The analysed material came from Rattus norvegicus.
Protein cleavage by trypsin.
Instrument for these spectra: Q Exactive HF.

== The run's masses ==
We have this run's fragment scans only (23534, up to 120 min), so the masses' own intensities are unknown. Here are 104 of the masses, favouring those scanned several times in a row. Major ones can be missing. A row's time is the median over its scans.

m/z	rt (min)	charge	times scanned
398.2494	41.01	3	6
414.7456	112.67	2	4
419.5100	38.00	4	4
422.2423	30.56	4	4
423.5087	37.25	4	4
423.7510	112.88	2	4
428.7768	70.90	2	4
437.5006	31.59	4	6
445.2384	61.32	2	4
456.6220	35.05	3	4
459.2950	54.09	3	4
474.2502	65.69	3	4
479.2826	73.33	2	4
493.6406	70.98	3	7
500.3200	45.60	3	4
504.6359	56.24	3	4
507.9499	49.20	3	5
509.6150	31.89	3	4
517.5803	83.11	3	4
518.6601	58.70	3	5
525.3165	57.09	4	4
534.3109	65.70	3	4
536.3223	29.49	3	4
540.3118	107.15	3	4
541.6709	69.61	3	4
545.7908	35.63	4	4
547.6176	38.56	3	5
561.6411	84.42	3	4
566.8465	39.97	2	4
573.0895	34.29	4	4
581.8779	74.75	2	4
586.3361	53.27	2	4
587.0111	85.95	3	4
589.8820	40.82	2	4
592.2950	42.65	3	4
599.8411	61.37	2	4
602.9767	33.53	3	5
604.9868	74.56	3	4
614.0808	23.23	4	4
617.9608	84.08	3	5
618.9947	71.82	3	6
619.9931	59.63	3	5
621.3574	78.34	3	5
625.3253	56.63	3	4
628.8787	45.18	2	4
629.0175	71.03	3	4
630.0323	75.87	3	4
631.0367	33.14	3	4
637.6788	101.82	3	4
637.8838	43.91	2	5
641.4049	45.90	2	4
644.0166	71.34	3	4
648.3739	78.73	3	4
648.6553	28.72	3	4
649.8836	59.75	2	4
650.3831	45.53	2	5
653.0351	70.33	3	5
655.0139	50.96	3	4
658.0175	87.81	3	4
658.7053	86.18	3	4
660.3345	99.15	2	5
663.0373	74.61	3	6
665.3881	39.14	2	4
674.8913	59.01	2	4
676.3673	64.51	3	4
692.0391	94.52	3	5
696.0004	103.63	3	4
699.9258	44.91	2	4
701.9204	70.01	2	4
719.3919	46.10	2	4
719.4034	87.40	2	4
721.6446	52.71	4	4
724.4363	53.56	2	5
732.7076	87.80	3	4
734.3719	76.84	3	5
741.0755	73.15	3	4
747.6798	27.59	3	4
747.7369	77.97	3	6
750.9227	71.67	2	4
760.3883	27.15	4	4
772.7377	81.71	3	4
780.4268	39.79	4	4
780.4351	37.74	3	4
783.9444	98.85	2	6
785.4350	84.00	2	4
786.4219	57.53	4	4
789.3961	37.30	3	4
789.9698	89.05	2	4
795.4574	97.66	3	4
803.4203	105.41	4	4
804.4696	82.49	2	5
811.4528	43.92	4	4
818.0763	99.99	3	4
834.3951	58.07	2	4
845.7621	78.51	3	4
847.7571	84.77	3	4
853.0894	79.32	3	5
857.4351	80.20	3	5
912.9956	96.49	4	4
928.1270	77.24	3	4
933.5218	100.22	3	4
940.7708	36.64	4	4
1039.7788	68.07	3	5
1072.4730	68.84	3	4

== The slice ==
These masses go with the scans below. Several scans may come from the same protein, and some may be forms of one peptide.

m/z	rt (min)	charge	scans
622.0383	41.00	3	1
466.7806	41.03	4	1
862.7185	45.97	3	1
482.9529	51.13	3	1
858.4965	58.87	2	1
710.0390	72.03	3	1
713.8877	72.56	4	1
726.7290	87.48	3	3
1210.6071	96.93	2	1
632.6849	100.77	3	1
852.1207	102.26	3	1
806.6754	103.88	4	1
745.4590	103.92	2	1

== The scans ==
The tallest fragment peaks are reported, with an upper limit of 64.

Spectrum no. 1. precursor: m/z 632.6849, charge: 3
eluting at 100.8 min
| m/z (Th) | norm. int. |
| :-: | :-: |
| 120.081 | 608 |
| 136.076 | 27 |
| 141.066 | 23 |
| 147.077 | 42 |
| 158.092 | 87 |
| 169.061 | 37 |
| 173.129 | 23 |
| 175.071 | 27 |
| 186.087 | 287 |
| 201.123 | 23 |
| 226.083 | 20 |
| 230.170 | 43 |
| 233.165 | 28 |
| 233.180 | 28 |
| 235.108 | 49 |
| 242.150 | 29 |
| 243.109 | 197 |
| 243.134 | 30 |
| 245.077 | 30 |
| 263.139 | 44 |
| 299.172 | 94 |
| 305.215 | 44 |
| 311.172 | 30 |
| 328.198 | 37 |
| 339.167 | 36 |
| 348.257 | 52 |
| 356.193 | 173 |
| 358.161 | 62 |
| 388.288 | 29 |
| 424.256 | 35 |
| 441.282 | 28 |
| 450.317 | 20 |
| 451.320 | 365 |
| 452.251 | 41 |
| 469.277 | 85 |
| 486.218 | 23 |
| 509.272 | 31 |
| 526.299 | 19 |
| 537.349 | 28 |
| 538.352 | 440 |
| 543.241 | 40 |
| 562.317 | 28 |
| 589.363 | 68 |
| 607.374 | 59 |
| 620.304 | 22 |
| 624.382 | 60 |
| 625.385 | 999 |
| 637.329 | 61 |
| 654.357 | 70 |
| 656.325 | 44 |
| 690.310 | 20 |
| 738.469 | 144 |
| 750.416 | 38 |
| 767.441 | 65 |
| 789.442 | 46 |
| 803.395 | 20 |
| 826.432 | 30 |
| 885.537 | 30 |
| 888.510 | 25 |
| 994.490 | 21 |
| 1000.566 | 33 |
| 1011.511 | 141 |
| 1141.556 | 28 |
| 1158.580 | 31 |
Identified fragments: y1+ at 451.32; y2+ at 538.35; y3+ at 625.39; y4+ at 738.47; y5+ at 885.54; y6+ at 1000.57; b2+ at 186.09; b3+ at 243.11; b4+ at 356.19; b5+ at 469.28; b6+ at 526.30; b7+ at 654.36; b8+ at 767.44; b10+ at 1011.51; b11+ at 1158.58; y3-H2O+ at 607.37; b2-NH3+ at 169.06; b3-NH3+ at 226.08; b4-NH3+ at 339.17; b5-NH3+ at 452.25; b6-NH3+ at 509.27; b7-NH3+ at 637.33; b8-NH3+ at 750.42; b10-NH3+ at 994.49; b11-NH3+ at 1141.56; a2+ at 158.09; a4+ at 328.20; a5+ at 441.28; int(SS-CO) at 147.08; int(IS-CO) at 173.13; int(SS) at 175.07; int(IS) at 201.12; int(QL) at 242.15; int(LE) at 243.13; int(ED) at 245.08; int(LGQ) at 299.17; int(LED) at 358.16; int(QLED) at 486.22; imm F at 120.08; intact tag at 305.22
Assignment: NAGLLGQLEDFISSK[TMTpro] [0.99]
From: Kinase non-catalytic C-lobe domain-containing protein 1 (Kndc1, D4A8Q2)

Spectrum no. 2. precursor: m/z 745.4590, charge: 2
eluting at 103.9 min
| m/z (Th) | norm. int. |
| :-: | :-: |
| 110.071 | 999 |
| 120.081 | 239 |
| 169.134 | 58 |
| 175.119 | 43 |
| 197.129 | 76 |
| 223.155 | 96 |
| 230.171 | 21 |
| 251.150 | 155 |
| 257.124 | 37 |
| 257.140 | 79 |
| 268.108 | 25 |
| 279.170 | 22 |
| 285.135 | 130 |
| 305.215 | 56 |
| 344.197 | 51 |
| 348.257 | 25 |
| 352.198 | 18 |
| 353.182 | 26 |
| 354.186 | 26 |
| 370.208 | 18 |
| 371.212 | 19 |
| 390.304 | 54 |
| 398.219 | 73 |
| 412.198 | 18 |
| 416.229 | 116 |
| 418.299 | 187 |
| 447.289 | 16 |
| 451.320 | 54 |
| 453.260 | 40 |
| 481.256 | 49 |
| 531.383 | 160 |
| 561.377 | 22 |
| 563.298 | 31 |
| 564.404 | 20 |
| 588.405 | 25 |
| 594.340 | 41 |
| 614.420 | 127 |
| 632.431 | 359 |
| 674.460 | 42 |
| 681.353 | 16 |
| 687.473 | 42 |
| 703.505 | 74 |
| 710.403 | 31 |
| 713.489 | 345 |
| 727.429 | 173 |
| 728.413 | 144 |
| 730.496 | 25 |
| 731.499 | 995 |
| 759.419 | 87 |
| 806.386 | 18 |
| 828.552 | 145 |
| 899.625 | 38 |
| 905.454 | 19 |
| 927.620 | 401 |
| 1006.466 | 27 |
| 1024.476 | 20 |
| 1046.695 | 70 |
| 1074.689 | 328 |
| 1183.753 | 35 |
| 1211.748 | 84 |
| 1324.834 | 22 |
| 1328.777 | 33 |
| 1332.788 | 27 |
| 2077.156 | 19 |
Identified fragments: y2+ at 279.17; y3+ at 416.23; y4+ at 563.30; y6+ at 759.42; b1+ at 418.30; b2+ at 531.38; b3+ at 632.43; b4+ at 731.50; b5+ at 828.55; b6+ at 927.62; b7+ at 1074.69; b8+ at 1211.75; b9+ at 1324.83; y3-H2O+ at 398.22; b3-H2O+ at 614.42; b4-H2O+ at 713.49; a1+ at 390.30; a4+ at 703.51; a6+ at 899.63; a7+ at 1046.70; a8+ at 1183.75; int(VP-CO) at 169.13; int(VP) at 197.13; int(HL-CO) at 223.16; int(HL) at 251.15; int(FH-CO) at 257.14; int(FH) at 285.14; int(PVF) at 344.20; int(PVFH) at 481.26; int(PVFHL) at 594.34; imm H at 110.07; imm F at 120.08; intact tag at 305.22
Assignment: [TMTpro]-IITVPVFHLF [0.99]
From: Dual E2 ubiquitin-conjugating enzyme/E3 ubiquitin-protein ligase BIRC6 (Birc6, A0A0G2JZ53)

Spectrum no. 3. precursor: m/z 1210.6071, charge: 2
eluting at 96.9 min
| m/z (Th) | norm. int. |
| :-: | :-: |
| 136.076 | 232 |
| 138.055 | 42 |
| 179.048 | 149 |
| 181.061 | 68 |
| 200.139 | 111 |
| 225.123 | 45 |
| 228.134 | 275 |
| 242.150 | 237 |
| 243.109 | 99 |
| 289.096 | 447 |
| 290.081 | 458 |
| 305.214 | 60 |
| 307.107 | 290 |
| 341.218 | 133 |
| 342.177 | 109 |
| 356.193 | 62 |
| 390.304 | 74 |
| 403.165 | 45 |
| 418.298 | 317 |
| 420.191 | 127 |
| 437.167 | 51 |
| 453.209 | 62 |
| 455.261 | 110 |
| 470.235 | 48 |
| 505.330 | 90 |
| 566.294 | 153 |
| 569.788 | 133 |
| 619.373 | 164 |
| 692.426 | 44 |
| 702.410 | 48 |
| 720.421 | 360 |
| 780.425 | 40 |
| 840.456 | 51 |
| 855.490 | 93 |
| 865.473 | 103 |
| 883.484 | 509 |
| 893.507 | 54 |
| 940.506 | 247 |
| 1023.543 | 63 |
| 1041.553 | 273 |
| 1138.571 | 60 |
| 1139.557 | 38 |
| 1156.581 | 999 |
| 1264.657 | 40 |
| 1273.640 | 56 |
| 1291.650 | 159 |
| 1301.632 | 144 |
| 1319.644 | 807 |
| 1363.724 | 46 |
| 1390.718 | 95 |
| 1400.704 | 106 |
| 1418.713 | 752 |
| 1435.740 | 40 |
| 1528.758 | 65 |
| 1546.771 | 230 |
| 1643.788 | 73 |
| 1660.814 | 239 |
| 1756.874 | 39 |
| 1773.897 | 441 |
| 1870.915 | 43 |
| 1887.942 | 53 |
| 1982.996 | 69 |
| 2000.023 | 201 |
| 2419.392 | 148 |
Identified fragments: y1+ at 179.05; y2+ at 307.11; y3+ at 420.19; b1+ at 418.30; b2+ at 505.33; b3+ at 619.37; b4+ at 720.42; b5+ at 883.48; b6+ at 940.51; b7+ at 1041.55; b8+ at 1156.58; b9+ at 1319.64; b10+ at 1418.71; b11+ at 1546.77; b12+ at 1660.81; b13+ at 1773.90; b14+ at 1887.94; y2-H2O+ at 289.10; y2-NH3+ at 290.08; y3-NH3+ at 403.17; b4-H2O+ at 702.41; b5-H2O+ at 865.47; b7-H2O+ at 1023.54; b8-H2O+ at 1138.57; b8-NH3+ at 1139.56; b9-H2O+ at 1301.63; b10-H2O+ at 1400.70; b11-H2O+ at 1528.76; b12-NH3+ at 1643.79; b13-NH3+ at 1756.87; b14-NH3+ at 1870.92; a1+ at 390.30; a4+ at 692.43; a5+ at 855.49; a9+ at 1291.65; a10+ at 1390.72; int(VQ-CO) at 200.14; int(VQ) at 228.13; int(LQ) at 242.15; int(QN) at 243.11; int(LNL) at 341.22; int(VQN) at 342.18; int(QNL) at 356.19; int(YGTD) at 437.17; int(VQNL) at 455.26; int(QNLN) at 470.24; imm Y at 136.08; intact tag at 305.21
Assignment: [TMTpro]-ISNTYGTDYVQNLNLLQC[Carbamidomethyl] [0.99]
From: NADH-ubiquinone oxidoreductase chain 4L (Mt-nd4l, P05507)

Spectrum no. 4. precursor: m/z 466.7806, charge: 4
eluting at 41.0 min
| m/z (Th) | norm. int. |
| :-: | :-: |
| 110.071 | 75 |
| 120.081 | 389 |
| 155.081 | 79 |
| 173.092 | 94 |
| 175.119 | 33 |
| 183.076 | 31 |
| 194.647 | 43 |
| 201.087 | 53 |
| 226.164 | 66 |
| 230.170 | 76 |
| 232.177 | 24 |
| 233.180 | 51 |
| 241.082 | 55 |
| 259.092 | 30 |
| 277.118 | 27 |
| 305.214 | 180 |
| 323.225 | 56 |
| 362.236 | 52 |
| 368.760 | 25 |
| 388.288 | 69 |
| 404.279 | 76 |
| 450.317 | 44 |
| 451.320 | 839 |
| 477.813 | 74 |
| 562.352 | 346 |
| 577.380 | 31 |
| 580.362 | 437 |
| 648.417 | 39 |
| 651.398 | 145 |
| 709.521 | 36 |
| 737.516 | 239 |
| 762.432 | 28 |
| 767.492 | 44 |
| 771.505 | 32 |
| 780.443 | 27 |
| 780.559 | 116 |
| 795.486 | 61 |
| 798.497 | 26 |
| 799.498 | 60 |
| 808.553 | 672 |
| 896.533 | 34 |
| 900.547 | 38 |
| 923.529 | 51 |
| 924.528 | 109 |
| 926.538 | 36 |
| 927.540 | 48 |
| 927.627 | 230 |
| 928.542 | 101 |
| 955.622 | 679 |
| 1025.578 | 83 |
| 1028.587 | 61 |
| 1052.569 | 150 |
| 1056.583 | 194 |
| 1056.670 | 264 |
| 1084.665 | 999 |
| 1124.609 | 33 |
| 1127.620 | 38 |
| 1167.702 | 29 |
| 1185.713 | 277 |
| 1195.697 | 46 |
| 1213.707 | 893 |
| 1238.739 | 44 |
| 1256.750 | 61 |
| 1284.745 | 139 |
Identified fragments: y1+ at 451.32; y1++ at 226.16; y2+ at 580.36; y3+ at 651.40; y4+ at 780.44; b1+ at 737.52; b2+ at 808.55; b3+ at 955.62; b4+ at 1084.67; b5+ at 1213.71; b6+ at 1284.75; y2-H2O+ at 562.35; y4-H2O+ at 762.43; b5-H2O+ at 1195.70; a1+ at 709.52; a2+ at 780.56; a3+ at 927.63; a4+ at 1056.67; a5+ at 1185.71; a6+ at 1256.75; int(EA-CO) at 173.09; int(EA-H2O) at 183.08; int(EA) at 201.09; int(EE-H2O) at 241.08; int(EE) at 259.09; int(FE) at 277.12; imm F at 120.08; intact tag at 305.21
Assignment: [TMTpro]-K[TMTpro]AFEEAEK[TMTpro] [0.99]
From: Transitional endoplasmic reticulum ATPase (Vcp, P46462)

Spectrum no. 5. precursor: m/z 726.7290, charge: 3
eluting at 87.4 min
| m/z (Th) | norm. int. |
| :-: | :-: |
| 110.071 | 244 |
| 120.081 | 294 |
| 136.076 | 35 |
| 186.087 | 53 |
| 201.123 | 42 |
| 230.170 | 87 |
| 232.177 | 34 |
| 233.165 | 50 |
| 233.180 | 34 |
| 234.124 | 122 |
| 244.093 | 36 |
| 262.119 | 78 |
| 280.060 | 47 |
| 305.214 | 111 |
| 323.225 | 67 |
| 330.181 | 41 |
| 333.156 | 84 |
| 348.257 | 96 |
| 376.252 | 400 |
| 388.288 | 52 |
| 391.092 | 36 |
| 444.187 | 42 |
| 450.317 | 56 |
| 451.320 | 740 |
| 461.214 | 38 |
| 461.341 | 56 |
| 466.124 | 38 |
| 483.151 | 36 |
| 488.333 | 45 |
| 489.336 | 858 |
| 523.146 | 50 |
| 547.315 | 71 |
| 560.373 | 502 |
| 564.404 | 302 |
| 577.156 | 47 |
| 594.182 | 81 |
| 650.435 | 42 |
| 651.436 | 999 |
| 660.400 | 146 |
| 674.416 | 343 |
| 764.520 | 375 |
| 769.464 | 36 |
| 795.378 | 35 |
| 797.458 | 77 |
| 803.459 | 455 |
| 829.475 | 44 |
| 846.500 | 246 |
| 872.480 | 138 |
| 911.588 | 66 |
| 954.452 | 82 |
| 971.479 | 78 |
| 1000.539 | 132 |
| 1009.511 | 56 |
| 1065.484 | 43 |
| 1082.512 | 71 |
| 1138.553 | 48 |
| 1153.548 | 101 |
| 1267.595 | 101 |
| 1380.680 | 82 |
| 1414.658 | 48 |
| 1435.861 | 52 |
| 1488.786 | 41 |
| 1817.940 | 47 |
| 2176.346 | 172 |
Identified fragments: y1+ at 451.32; y2+ at 564.40; y3+ at 651.44; y4+ at 764.52; y5+ at 911.59; b1+ at 376.25; b2+ at 489.34; b3+ at 560.37; b4+ at 674.42; b5+ at 803.46; b6+ at 954.45; b7+ at 1082.51; b8+ at 1153.55; b9+ at 1267.60; b10+ at 1414.66; b7-NH3+ at 1065.48; a1+ at 348.26; a2+ at 461.34; int(AN) at 186.09; int(IS) at 201.12; int(NF-CO) at 234.12; int(NE) at 244.09; int(NF) at 262.12; int(C[Trioxidation]Q) at 280.06; int(ANF) at 333.16; int(QANF) at 461.21; int(ANEC[Trioxidation]) at 466.12; int(NEC[Trioxidation]Q) at 523.15; imm F at 120.08; intact tag at 305.21
Assignment: [TMTpro]-AIANEC[Trioxidation]QANFISIK[TMTpro] [0.90]
From: Transitional endoplasmic reticulum ATPase (Vcp, P46462)

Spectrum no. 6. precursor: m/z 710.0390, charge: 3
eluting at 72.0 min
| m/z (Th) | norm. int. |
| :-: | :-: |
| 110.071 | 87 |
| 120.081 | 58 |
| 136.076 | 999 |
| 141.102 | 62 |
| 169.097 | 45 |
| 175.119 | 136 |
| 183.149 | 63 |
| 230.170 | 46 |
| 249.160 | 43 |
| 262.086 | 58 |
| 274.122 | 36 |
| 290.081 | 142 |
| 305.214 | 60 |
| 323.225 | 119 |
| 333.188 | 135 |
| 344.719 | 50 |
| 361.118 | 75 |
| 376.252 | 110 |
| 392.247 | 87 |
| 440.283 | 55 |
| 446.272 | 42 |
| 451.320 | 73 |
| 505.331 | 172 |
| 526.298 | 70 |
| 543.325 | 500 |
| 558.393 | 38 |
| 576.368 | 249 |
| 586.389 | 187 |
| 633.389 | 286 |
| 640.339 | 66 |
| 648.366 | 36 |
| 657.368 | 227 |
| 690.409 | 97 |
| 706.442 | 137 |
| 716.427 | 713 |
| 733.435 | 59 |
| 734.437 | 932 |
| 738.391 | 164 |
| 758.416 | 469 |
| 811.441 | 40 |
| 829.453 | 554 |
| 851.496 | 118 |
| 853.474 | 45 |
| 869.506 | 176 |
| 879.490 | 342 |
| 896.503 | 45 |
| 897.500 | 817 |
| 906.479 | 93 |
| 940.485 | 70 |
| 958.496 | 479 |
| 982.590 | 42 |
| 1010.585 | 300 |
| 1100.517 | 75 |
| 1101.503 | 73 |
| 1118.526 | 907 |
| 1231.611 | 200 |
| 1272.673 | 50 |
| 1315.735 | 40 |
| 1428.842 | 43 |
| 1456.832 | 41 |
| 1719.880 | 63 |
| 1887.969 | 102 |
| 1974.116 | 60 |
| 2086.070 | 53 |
Identified fragments: y1+ at 175.12; y3+ at 333.19; y4+ at 446.27; y5+ at 543.33; y6+ at 657.37; y7+ at 758.42; y8+ at 829.45; y9+ at 958.50; y10+ at 1118.53; y11+ at 1231.61; b1+ at 392.25; b2+ at 505.33; b3+ at 576.37; b4+ at 633.39; b5+ at 734.44; b6+ at 897.50; b7+ at 1010.59; y5-NH3+ at 526.30; y6-NH3+ at 640.34; y8-H2O+ at 811.44; y9-H2O+ at 940.49; y10-H2O+ at 1100.52; y10-NH3+ at 1101.50; b5-H2O+ at 716.43; b6-H2O+ at 879.49; a5+ at 706.44; a6+ at 869.51; a7+ at 982.59; int(C[Carbamidomethyl]E-CO) at 262.09; int(IC[Carbamidomethyl]) at 274.12; int(C[Carbamidomethyl]E) at 290.08; int(C[Carbamidomethyl]EA) at 361.12; imm Y at 136.08; intact tag at 305.21
Assignment: [TMTpro]-SLAGTYIC[Carbamidomethyl]EATNPIGTR [0.99]
From: Nectin-1 (Nectin1, A6J3U6)

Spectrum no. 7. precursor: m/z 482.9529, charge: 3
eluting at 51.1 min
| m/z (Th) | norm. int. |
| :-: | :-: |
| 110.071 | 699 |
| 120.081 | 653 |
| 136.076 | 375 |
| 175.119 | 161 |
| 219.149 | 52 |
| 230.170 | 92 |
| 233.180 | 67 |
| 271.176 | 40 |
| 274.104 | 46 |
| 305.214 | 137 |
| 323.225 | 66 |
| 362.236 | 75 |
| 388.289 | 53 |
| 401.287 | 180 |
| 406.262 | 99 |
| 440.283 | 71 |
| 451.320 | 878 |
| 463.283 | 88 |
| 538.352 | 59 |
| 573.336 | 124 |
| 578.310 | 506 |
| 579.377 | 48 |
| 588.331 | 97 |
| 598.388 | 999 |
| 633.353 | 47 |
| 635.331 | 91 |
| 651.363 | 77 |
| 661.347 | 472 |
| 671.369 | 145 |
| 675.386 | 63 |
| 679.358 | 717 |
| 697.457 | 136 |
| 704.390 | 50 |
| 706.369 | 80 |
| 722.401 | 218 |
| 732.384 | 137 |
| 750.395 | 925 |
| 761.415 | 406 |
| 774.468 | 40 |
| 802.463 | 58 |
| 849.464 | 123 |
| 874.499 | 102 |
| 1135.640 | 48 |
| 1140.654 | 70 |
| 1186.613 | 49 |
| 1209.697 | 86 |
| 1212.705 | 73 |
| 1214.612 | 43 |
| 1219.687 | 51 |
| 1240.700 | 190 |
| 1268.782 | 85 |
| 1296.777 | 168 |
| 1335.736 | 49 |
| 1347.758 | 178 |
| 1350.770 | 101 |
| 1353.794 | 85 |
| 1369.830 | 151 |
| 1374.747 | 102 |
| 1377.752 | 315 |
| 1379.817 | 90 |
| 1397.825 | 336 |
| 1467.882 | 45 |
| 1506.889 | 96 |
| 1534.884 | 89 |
Identified fragments: y1+ at 451.32; y2+ at 598.39; y3+ at 697.46; b1+ at 406.26; b2+ at 463.28; b3+ at 578.31; b4+ at 679.36; b5+ at 750.40; b6+ at 849.46; b4-H2O+ at 661.35; b5-H2O+ at 732.38; a4+ at 651.36; a5+ at 722.40; int(GDT) at 274.10; imm F at 120.08; intact tag at 305.21
Assignment: [TMTpro]-TGDTAVFK[TMTpro] [0.99]
From: Acyl-CoA synthetase family member 3 (Acsf3, D3ZUX7)

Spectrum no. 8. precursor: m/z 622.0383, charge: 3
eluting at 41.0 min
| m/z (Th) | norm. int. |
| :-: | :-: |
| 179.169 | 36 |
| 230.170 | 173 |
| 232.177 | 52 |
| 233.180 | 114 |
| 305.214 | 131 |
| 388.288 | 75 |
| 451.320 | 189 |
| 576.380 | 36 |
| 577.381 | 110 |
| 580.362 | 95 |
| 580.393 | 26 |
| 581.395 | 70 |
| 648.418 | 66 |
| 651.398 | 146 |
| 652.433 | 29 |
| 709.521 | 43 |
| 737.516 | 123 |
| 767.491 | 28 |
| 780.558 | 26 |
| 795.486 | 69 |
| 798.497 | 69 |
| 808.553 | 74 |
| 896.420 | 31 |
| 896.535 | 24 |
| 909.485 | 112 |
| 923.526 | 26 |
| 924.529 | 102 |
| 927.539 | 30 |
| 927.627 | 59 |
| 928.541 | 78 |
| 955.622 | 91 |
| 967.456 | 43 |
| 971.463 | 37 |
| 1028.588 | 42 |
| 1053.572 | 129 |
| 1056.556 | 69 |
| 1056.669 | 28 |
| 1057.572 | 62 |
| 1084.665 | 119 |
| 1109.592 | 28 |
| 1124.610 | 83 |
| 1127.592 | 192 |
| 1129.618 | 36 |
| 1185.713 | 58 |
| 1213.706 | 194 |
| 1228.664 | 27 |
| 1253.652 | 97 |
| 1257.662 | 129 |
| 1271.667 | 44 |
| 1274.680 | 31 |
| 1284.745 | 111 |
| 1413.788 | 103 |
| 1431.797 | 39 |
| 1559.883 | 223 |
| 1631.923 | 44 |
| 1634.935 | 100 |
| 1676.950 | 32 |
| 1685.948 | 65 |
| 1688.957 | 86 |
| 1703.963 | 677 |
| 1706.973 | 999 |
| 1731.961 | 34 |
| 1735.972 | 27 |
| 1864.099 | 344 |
Same neutral mass as scan 4, at another charge and at about the same time. Shared peaks include scan 4's b2+, b3+, b4+, b5+, b6+, y1+, y2+ and y3+.
Identified fragments: y1+ at 451.32; y2+ at 580.36; y3+ at 651.40; y5+ at 909.49; y6+ at 1056.56; y7+ at 1127.59; b1+ at 737.52; b2+ at 808.55; b3+ at 955.62; b4+ at 1084.67; b5+ at 1213.71; b6+ at 1284.75; b7+ at 1413.79; a1+ at 709.52; a2+ at 780.56; a3+ at 927.63; a4+ at 1056.67; a5+ at 1185.71; precursor+ at 1864.10; intact tag at 305.21
Assignment: [TMTpro]-K[TMTpro]AFEEAEK[TMTpro] [0.99]
From: Transitional endoplasmic reticulum ATPase (Vcp, P46462)

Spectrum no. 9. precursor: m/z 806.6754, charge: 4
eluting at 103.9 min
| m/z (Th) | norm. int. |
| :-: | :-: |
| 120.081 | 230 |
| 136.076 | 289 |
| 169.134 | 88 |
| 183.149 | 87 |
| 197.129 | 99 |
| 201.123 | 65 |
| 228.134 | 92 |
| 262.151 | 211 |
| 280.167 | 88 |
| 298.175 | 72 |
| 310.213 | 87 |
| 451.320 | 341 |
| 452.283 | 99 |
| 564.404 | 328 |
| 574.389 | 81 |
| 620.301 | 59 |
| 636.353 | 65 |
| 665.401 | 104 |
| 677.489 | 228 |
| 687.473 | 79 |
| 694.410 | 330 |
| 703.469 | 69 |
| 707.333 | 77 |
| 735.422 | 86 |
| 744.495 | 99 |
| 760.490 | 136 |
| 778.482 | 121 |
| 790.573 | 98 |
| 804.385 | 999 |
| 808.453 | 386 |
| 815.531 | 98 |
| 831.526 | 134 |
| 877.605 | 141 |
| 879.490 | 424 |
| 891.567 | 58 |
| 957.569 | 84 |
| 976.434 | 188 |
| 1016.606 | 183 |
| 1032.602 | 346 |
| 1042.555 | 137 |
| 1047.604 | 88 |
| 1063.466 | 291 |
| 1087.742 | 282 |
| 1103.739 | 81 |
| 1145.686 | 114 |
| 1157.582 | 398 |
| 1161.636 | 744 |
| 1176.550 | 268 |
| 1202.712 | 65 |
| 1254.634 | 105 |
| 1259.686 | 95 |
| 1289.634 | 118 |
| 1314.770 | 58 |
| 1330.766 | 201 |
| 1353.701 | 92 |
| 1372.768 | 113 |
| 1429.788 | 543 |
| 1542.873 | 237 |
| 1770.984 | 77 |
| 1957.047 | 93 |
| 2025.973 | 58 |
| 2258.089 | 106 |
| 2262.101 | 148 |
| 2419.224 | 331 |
Identified fragments: y2+ at 262.15; y6+ at 620.30; y7+ at 707.33; y8+ at 804.39; y10+ at 976.43; y11+ at 1063.47; y12+ at 1176.55; y13+ at 1289.63; b1+ at 452.28; b3+ at 694.41; b4+ at 808.45; b5+ at 879.49; b6+ at 1042.56; b7+ at 1157.58; b8+ at 1254.63; b9+ at 1353.70; int(PV-CO) at 169.13; int(PV) at 197.13; int(LS) at 201.12; int(IN) at 228.13; int(PVI) at 310.21; int(PVIVQQ) at 665.40; imm F at 120.08; imm Y at 136.08
Assignment: [TMTpro]-FEINAYDPVIVQQLILSGDPSSGVDSR [0.99]
From: Dual E2 ubiquitin-conjugating enzyme/E3 ubiquitin-protein ligase BIRC6 (Birc6, A0A0G2JZ53)

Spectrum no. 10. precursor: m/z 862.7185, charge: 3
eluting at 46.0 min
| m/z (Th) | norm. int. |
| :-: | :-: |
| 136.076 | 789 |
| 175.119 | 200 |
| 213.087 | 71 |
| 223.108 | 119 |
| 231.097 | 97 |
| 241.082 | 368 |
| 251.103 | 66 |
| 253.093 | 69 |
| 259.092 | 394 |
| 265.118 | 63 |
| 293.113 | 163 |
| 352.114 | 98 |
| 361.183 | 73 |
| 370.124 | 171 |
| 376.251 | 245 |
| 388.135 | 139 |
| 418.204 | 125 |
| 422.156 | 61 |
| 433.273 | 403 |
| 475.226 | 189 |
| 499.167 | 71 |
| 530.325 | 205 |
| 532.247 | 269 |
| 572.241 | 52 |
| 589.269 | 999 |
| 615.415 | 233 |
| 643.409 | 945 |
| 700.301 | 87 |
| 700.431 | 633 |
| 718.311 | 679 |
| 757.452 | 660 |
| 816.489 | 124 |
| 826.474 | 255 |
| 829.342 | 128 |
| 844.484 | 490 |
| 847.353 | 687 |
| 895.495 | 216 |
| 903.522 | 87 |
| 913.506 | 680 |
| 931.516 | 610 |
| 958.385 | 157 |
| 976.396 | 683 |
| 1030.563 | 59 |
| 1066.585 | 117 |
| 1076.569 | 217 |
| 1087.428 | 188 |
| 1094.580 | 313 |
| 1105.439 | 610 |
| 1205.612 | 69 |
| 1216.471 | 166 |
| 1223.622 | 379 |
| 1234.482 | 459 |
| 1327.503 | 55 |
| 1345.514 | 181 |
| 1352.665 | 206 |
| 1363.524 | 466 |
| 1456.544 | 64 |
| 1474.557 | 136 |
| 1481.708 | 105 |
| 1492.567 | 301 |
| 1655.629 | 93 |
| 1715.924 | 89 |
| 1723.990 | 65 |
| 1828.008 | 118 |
Identified fragments: y1+ at 175.12; y3+ at 361.18; y4+ at 418.20; y5+ at 475.23; y6+ at 532.25; y7+ at 589.27; y8+ at 718.31; y9+ at 847.35; y10+ at 976.40; y11+ at 1105.44; y12+ at 1234.48; y13+ at 1363.52; y14+ at 1492.57; y15+ at 1655.63; b1+ at 376.25; b2+ at 433.27; b3+ at 530.33; b4+ at 643.41; b5+ at 700.43; b6+ at 757.45; b7+ at 844.48; b8+ at 931.52; b9+ at 1094.58; b10+ at 1223.62; b11+ at 1352.67; b12+ at 1481.71; y7-NH3+ at 572.24; y8-H2O+ at 700.30; y9-H2O+ at 829.34; y10-H2O+ at 958.39; y11-H2O+ at 1087.43; y12-H2O+ at 1216.47; y13-H2O+ at 1345.51; y14-H2O+ at 1474.56; b7-H2O+ at 826.47; b8-H2O+ at 913.51; b9-H2O+ at 1076.57; b10-H2O+ at 1205.61; a4+ at 615.42; a7+ at 816.49; a8+ at 903.52; a9+ at 1066.59; int(SY-CO) at 223.11; int(EE-CO) at 231.10; int(EE-H2O) at 241.08; int(SY) at 251.10; int(EE) at 259.09; int(YE-CO) at 265.12; int(YE) at 293.11; int(EEE-H2O) at 370.12; int(EEE) at 388.14; int(YEE) at 422.16; imm Y at 136.08
Assignment: [TMTpro]-AGPLGGSSYEEEEEEEGGGGGER [0.99]
From: Nectin-1 (Nectin1, A6J3U6)

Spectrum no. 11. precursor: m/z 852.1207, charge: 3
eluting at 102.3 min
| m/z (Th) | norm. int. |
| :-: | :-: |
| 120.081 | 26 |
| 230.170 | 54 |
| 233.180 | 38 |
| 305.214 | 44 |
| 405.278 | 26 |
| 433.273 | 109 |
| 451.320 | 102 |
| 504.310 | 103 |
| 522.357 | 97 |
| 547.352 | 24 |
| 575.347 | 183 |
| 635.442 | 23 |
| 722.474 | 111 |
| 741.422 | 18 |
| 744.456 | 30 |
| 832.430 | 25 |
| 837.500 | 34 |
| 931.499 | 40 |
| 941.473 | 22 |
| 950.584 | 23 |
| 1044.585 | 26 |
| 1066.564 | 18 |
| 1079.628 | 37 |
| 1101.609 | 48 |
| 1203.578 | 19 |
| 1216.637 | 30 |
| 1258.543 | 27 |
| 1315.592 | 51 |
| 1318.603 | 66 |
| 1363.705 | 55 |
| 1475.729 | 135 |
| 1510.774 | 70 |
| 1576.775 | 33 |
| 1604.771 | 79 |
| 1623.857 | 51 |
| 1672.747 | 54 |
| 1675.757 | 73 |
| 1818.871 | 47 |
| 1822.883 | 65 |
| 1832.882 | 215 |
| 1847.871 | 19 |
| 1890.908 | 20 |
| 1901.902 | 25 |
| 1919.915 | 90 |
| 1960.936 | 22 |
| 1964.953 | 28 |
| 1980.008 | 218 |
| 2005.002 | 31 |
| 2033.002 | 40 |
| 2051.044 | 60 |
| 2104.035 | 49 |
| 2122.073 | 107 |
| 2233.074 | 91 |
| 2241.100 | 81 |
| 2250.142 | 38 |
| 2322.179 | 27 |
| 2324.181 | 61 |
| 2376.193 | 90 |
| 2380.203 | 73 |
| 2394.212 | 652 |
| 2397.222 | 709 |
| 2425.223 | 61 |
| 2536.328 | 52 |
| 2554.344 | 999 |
Identified fragments: y1+ at 451.32; y2+ at 522.36; y3+ at 635.44; y4+ at 722.47; y5+ at 837.50; y6+ at 950.58; y7+ at 1079.63; y8+ at 1216.64; y9+ at 1363.71; y10+ at 1510.77; y11+ at 1623.86; y14+ at 1980.01; y15+ at 2051.04; y16+ at 2122.07; b1+ at 433.27; b2+ at 504.31; b3+ at 575.35; b5+ at 832.43; b6+ at 931.50; b7+ at 1044.59; b10+ at 1475.73; b11+ at 1604.77; b13+ at 1832.88; b14+ at 1919.92; b15+ at 2033.00; b16+ at 2104.04; b14-H2O+ at 1901.90; a1+ at 405.28; a3+ at 547.35; a11+ at 1576.78; a15+ at 2005.00; precursor+ at 2554.34; imm F at 120.08; intact tag at 305.21
Assignment: [TMTpro]-QAAPC[Carbamidomethyl]VLFFDELDSIAK[TMTpro] and a sodium ion in place of a proton (+21.982 Da), position not fixed by the fragments [0.90]
From: Transitional endoplasmic reticulum ATPase (Vcp, P46462)

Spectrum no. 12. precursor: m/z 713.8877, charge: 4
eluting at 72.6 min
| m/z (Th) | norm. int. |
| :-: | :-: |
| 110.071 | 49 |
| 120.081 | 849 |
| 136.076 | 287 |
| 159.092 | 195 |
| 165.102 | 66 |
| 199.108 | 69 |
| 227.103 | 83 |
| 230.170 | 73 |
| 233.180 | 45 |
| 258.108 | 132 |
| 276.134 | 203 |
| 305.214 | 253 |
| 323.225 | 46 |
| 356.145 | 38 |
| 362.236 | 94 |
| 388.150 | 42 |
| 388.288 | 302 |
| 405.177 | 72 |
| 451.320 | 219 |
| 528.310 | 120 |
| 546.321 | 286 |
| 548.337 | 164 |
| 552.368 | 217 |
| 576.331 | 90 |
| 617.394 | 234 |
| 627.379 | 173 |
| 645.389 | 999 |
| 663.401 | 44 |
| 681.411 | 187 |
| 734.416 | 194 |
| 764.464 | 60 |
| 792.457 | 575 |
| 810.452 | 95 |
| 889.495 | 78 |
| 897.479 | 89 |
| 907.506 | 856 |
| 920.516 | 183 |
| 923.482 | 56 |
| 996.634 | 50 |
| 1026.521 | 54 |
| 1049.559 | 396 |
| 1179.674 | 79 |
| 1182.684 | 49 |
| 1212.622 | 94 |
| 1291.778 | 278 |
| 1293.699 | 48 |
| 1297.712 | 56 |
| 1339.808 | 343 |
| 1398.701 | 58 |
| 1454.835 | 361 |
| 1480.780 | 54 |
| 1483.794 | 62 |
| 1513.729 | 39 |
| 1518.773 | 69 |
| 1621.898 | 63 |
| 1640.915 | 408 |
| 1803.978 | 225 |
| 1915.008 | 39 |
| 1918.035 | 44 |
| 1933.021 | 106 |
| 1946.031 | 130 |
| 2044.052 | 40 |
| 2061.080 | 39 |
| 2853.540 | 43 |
Identified fragments: y1+ at 451.32; y2+ at 552.37; y3+ at 681.41; y4+ at 810.45; y5+ at 907.51; y6+ at 1339.81; y7+ at 1454.84; y8+ at 1640.92; y9+ at 1803.98; y10+ at 1933.02; y11+ at 2061.08; b1+ at 362.24; b3+ at 546.32; b4+ at 645.39; b5+ at 792.46; b6+ at 920.52; b7+ at 1049.56; b8+ at 1212.62; b9+ at 1398.70; b10+ at 1513.73; b11+ at 1946.03; y3-H2O+ at 663.40; y5-H2O+ at 889.50; y10-H2O+ at 1915.01; y11-NH3+ at 2044.05; b3-H2O+ at 528.31; b4-H2O+ at 627.38; a4+ at 617.39; a5+ at 764.46; a11+ at 1918.04; int(PE-CO) at 199.11; int(PE) at 227.10; int(QE) at 258.11; int(FQ) at 276.13; int(PEE) at 356.15; int(FQE) at 405.18; int(DK[TMTpro]) at 548.34; int(WDK[TMTpro]) at 734.42; int(YWDK[TMTpro]) at 897.48; imm F at 120.08; imm Y at 136.08; imm W at 159.09; intact tag at 305.21
Assignment: [TMTpro]-GPSVFQEYWDK[TMTpro]PEETK[TMTpro] [0.99]
From: Acyl-CoA synthetase family member 3 (Acsf3, D3ZUX7)

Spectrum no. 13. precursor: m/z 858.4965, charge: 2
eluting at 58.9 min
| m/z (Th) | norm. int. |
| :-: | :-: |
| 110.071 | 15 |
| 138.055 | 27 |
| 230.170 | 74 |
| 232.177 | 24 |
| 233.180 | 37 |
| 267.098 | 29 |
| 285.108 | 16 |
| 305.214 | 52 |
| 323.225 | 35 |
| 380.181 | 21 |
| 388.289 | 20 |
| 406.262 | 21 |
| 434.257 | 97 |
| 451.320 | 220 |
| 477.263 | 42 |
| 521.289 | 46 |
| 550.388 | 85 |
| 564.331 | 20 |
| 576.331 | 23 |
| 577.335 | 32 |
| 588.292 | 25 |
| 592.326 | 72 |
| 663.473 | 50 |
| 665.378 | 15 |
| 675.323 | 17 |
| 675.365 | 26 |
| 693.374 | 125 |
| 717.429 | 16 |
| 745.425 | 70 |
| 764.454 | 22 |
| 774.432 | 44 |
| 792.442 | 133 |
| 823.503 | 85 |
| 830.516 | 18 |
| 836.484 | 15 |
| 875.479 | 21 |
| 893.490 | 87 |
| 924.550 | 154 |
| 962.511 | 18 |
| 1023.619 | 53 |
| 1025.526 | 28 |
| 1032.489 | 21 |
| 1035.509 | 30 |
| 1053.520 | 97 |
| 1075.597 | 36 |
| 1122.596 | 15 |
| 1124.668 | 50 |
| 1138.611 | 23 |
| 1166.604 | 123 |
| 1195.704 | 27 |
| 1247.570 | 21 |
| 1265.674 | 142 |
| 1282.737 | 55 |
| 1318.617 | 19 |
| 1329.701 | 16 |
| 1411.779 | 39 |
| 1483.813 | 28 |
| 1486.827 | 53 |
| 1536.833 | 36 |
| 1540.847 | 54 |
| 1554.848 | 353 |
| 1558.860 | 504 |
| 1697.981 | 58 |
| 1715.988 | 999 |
Identified fragments: y1+ at 451.32; y2+ at 550.39; y3+ at 663.47; y4+ at 823.50; y5+ at 924.55; y6+ at 1023.62; y7+ at 1124.67; y8+ at 1195.70; y9+ at 1282.74; b1+ at 434.26; b2+ at 521.29; b3+ at 592.33; b4+ at 693.37; b5+ at 792.44; b6+ at 893.49; b7+ at 1053.52; b8+ at 1166.60; b9+ at 1265.67; b4-H2O+ at 675.37; b5-H2O+ at 774.43; b6-H2O+ at 875.48; b7-H2O+ at 1035.51; a1+ at 406.26; a3+ at 564.33; a4+ at 665.38; a7+ at 1025.53; a8+ at 1138.61; precursor+ at 1715.99; intact tag at 305.21
Assignment: [TMTpro]-ESATVTC[Carbamidomethyl]LVK[TMTpro] [0.99]
From: Igh-6 protein (Igh-6, Q569B3)

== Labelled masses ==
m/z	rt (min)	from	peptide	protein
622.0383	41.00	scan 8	[TMTpro]-K[TMTpro]AFEEAEK[TMTpro]	Vcp
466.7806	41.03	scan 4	[TMTpro]-K[TMTpro]AFEEAEK[TMTpro]	Vcp
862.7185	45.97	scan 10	[TMTpro]-AGPLGGSSYEEEEEEEGGGGGER	Nectin1
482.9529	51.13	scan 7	[TMTpro]-TGDTAVFK[TMTpro]	Acsf3
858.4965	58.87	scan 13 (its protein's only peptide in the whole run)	[TMTpro]-ESATVTC[Carbamidomethyl]LVK[TMTpro]	Igh-6 (rests on one peptide)
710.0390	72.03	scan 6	[TMTpro]-SLAGTYIC[Carbamidomethyl]EATNPIGTR	Nectin1
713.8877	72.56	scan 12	[TMTpro]-GPSVFQEYWDK[TMTpro]PEETK[TMTpro]	Acsf3
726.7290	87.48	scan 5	[TMTpro]-AIANEC[Trioxidation]QANFISIK[TMTpro]	Vcp
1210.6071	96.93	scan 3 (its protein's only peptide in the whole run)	[TMTpro]-ISNTYGTDYVQNLNLLQC[Carbamidomethyl]	Mt-nd4l (rests on one peptide)
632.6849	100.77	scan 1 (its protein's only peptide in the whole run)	NAGLLGQLEDFISSK[TMTpro]	Kndc1 (rests on one peptide)
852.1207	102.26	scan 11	[TMTpro]-QAAPC[Carbamidomethyl]VLFFDELDSIAK[TMTpro] plus a sodium ion in place of a proton (+21.982 Da), site not determined	Vcp
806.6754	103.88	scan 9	[TMTpro]-FEINAYDPVIVQQLILSGDPSSGVDSR	Birc6
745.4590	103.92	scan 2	[TMTpro]-IITVPVFHLF	Birc6

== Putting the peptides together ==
- Scans 2 and 9: 2 peptides of Dual E2 ubiquitin-conjugating enzyme/E3 ubiquitin-protein ligase BIRC6 (Birc6, A0A0G2JZ53). These scans cover residues 484-510 and 4050-4059 of its 4949 residues.
- Scans 4, 5, 8 and 11: 3 peptides of Transitional endoplasmic reticulum ATPase (Vcp, P46462). These scans cover residues 288-295, 530-543 and 568-584 of its 806 residues.
- Scans 6 and 10: 2 peptides of Nectin-1 (Nectin1, A6J3U6). These scans cover residues 309-325 and 427-449 of its 515 residues.
- Scans 7 and 12: 2 peptides of Acyl-CoA synthetase family member 3 (Acsf3, D3ZUX7). These scans cover residues 510-525 and 536-543 of its 666 residues.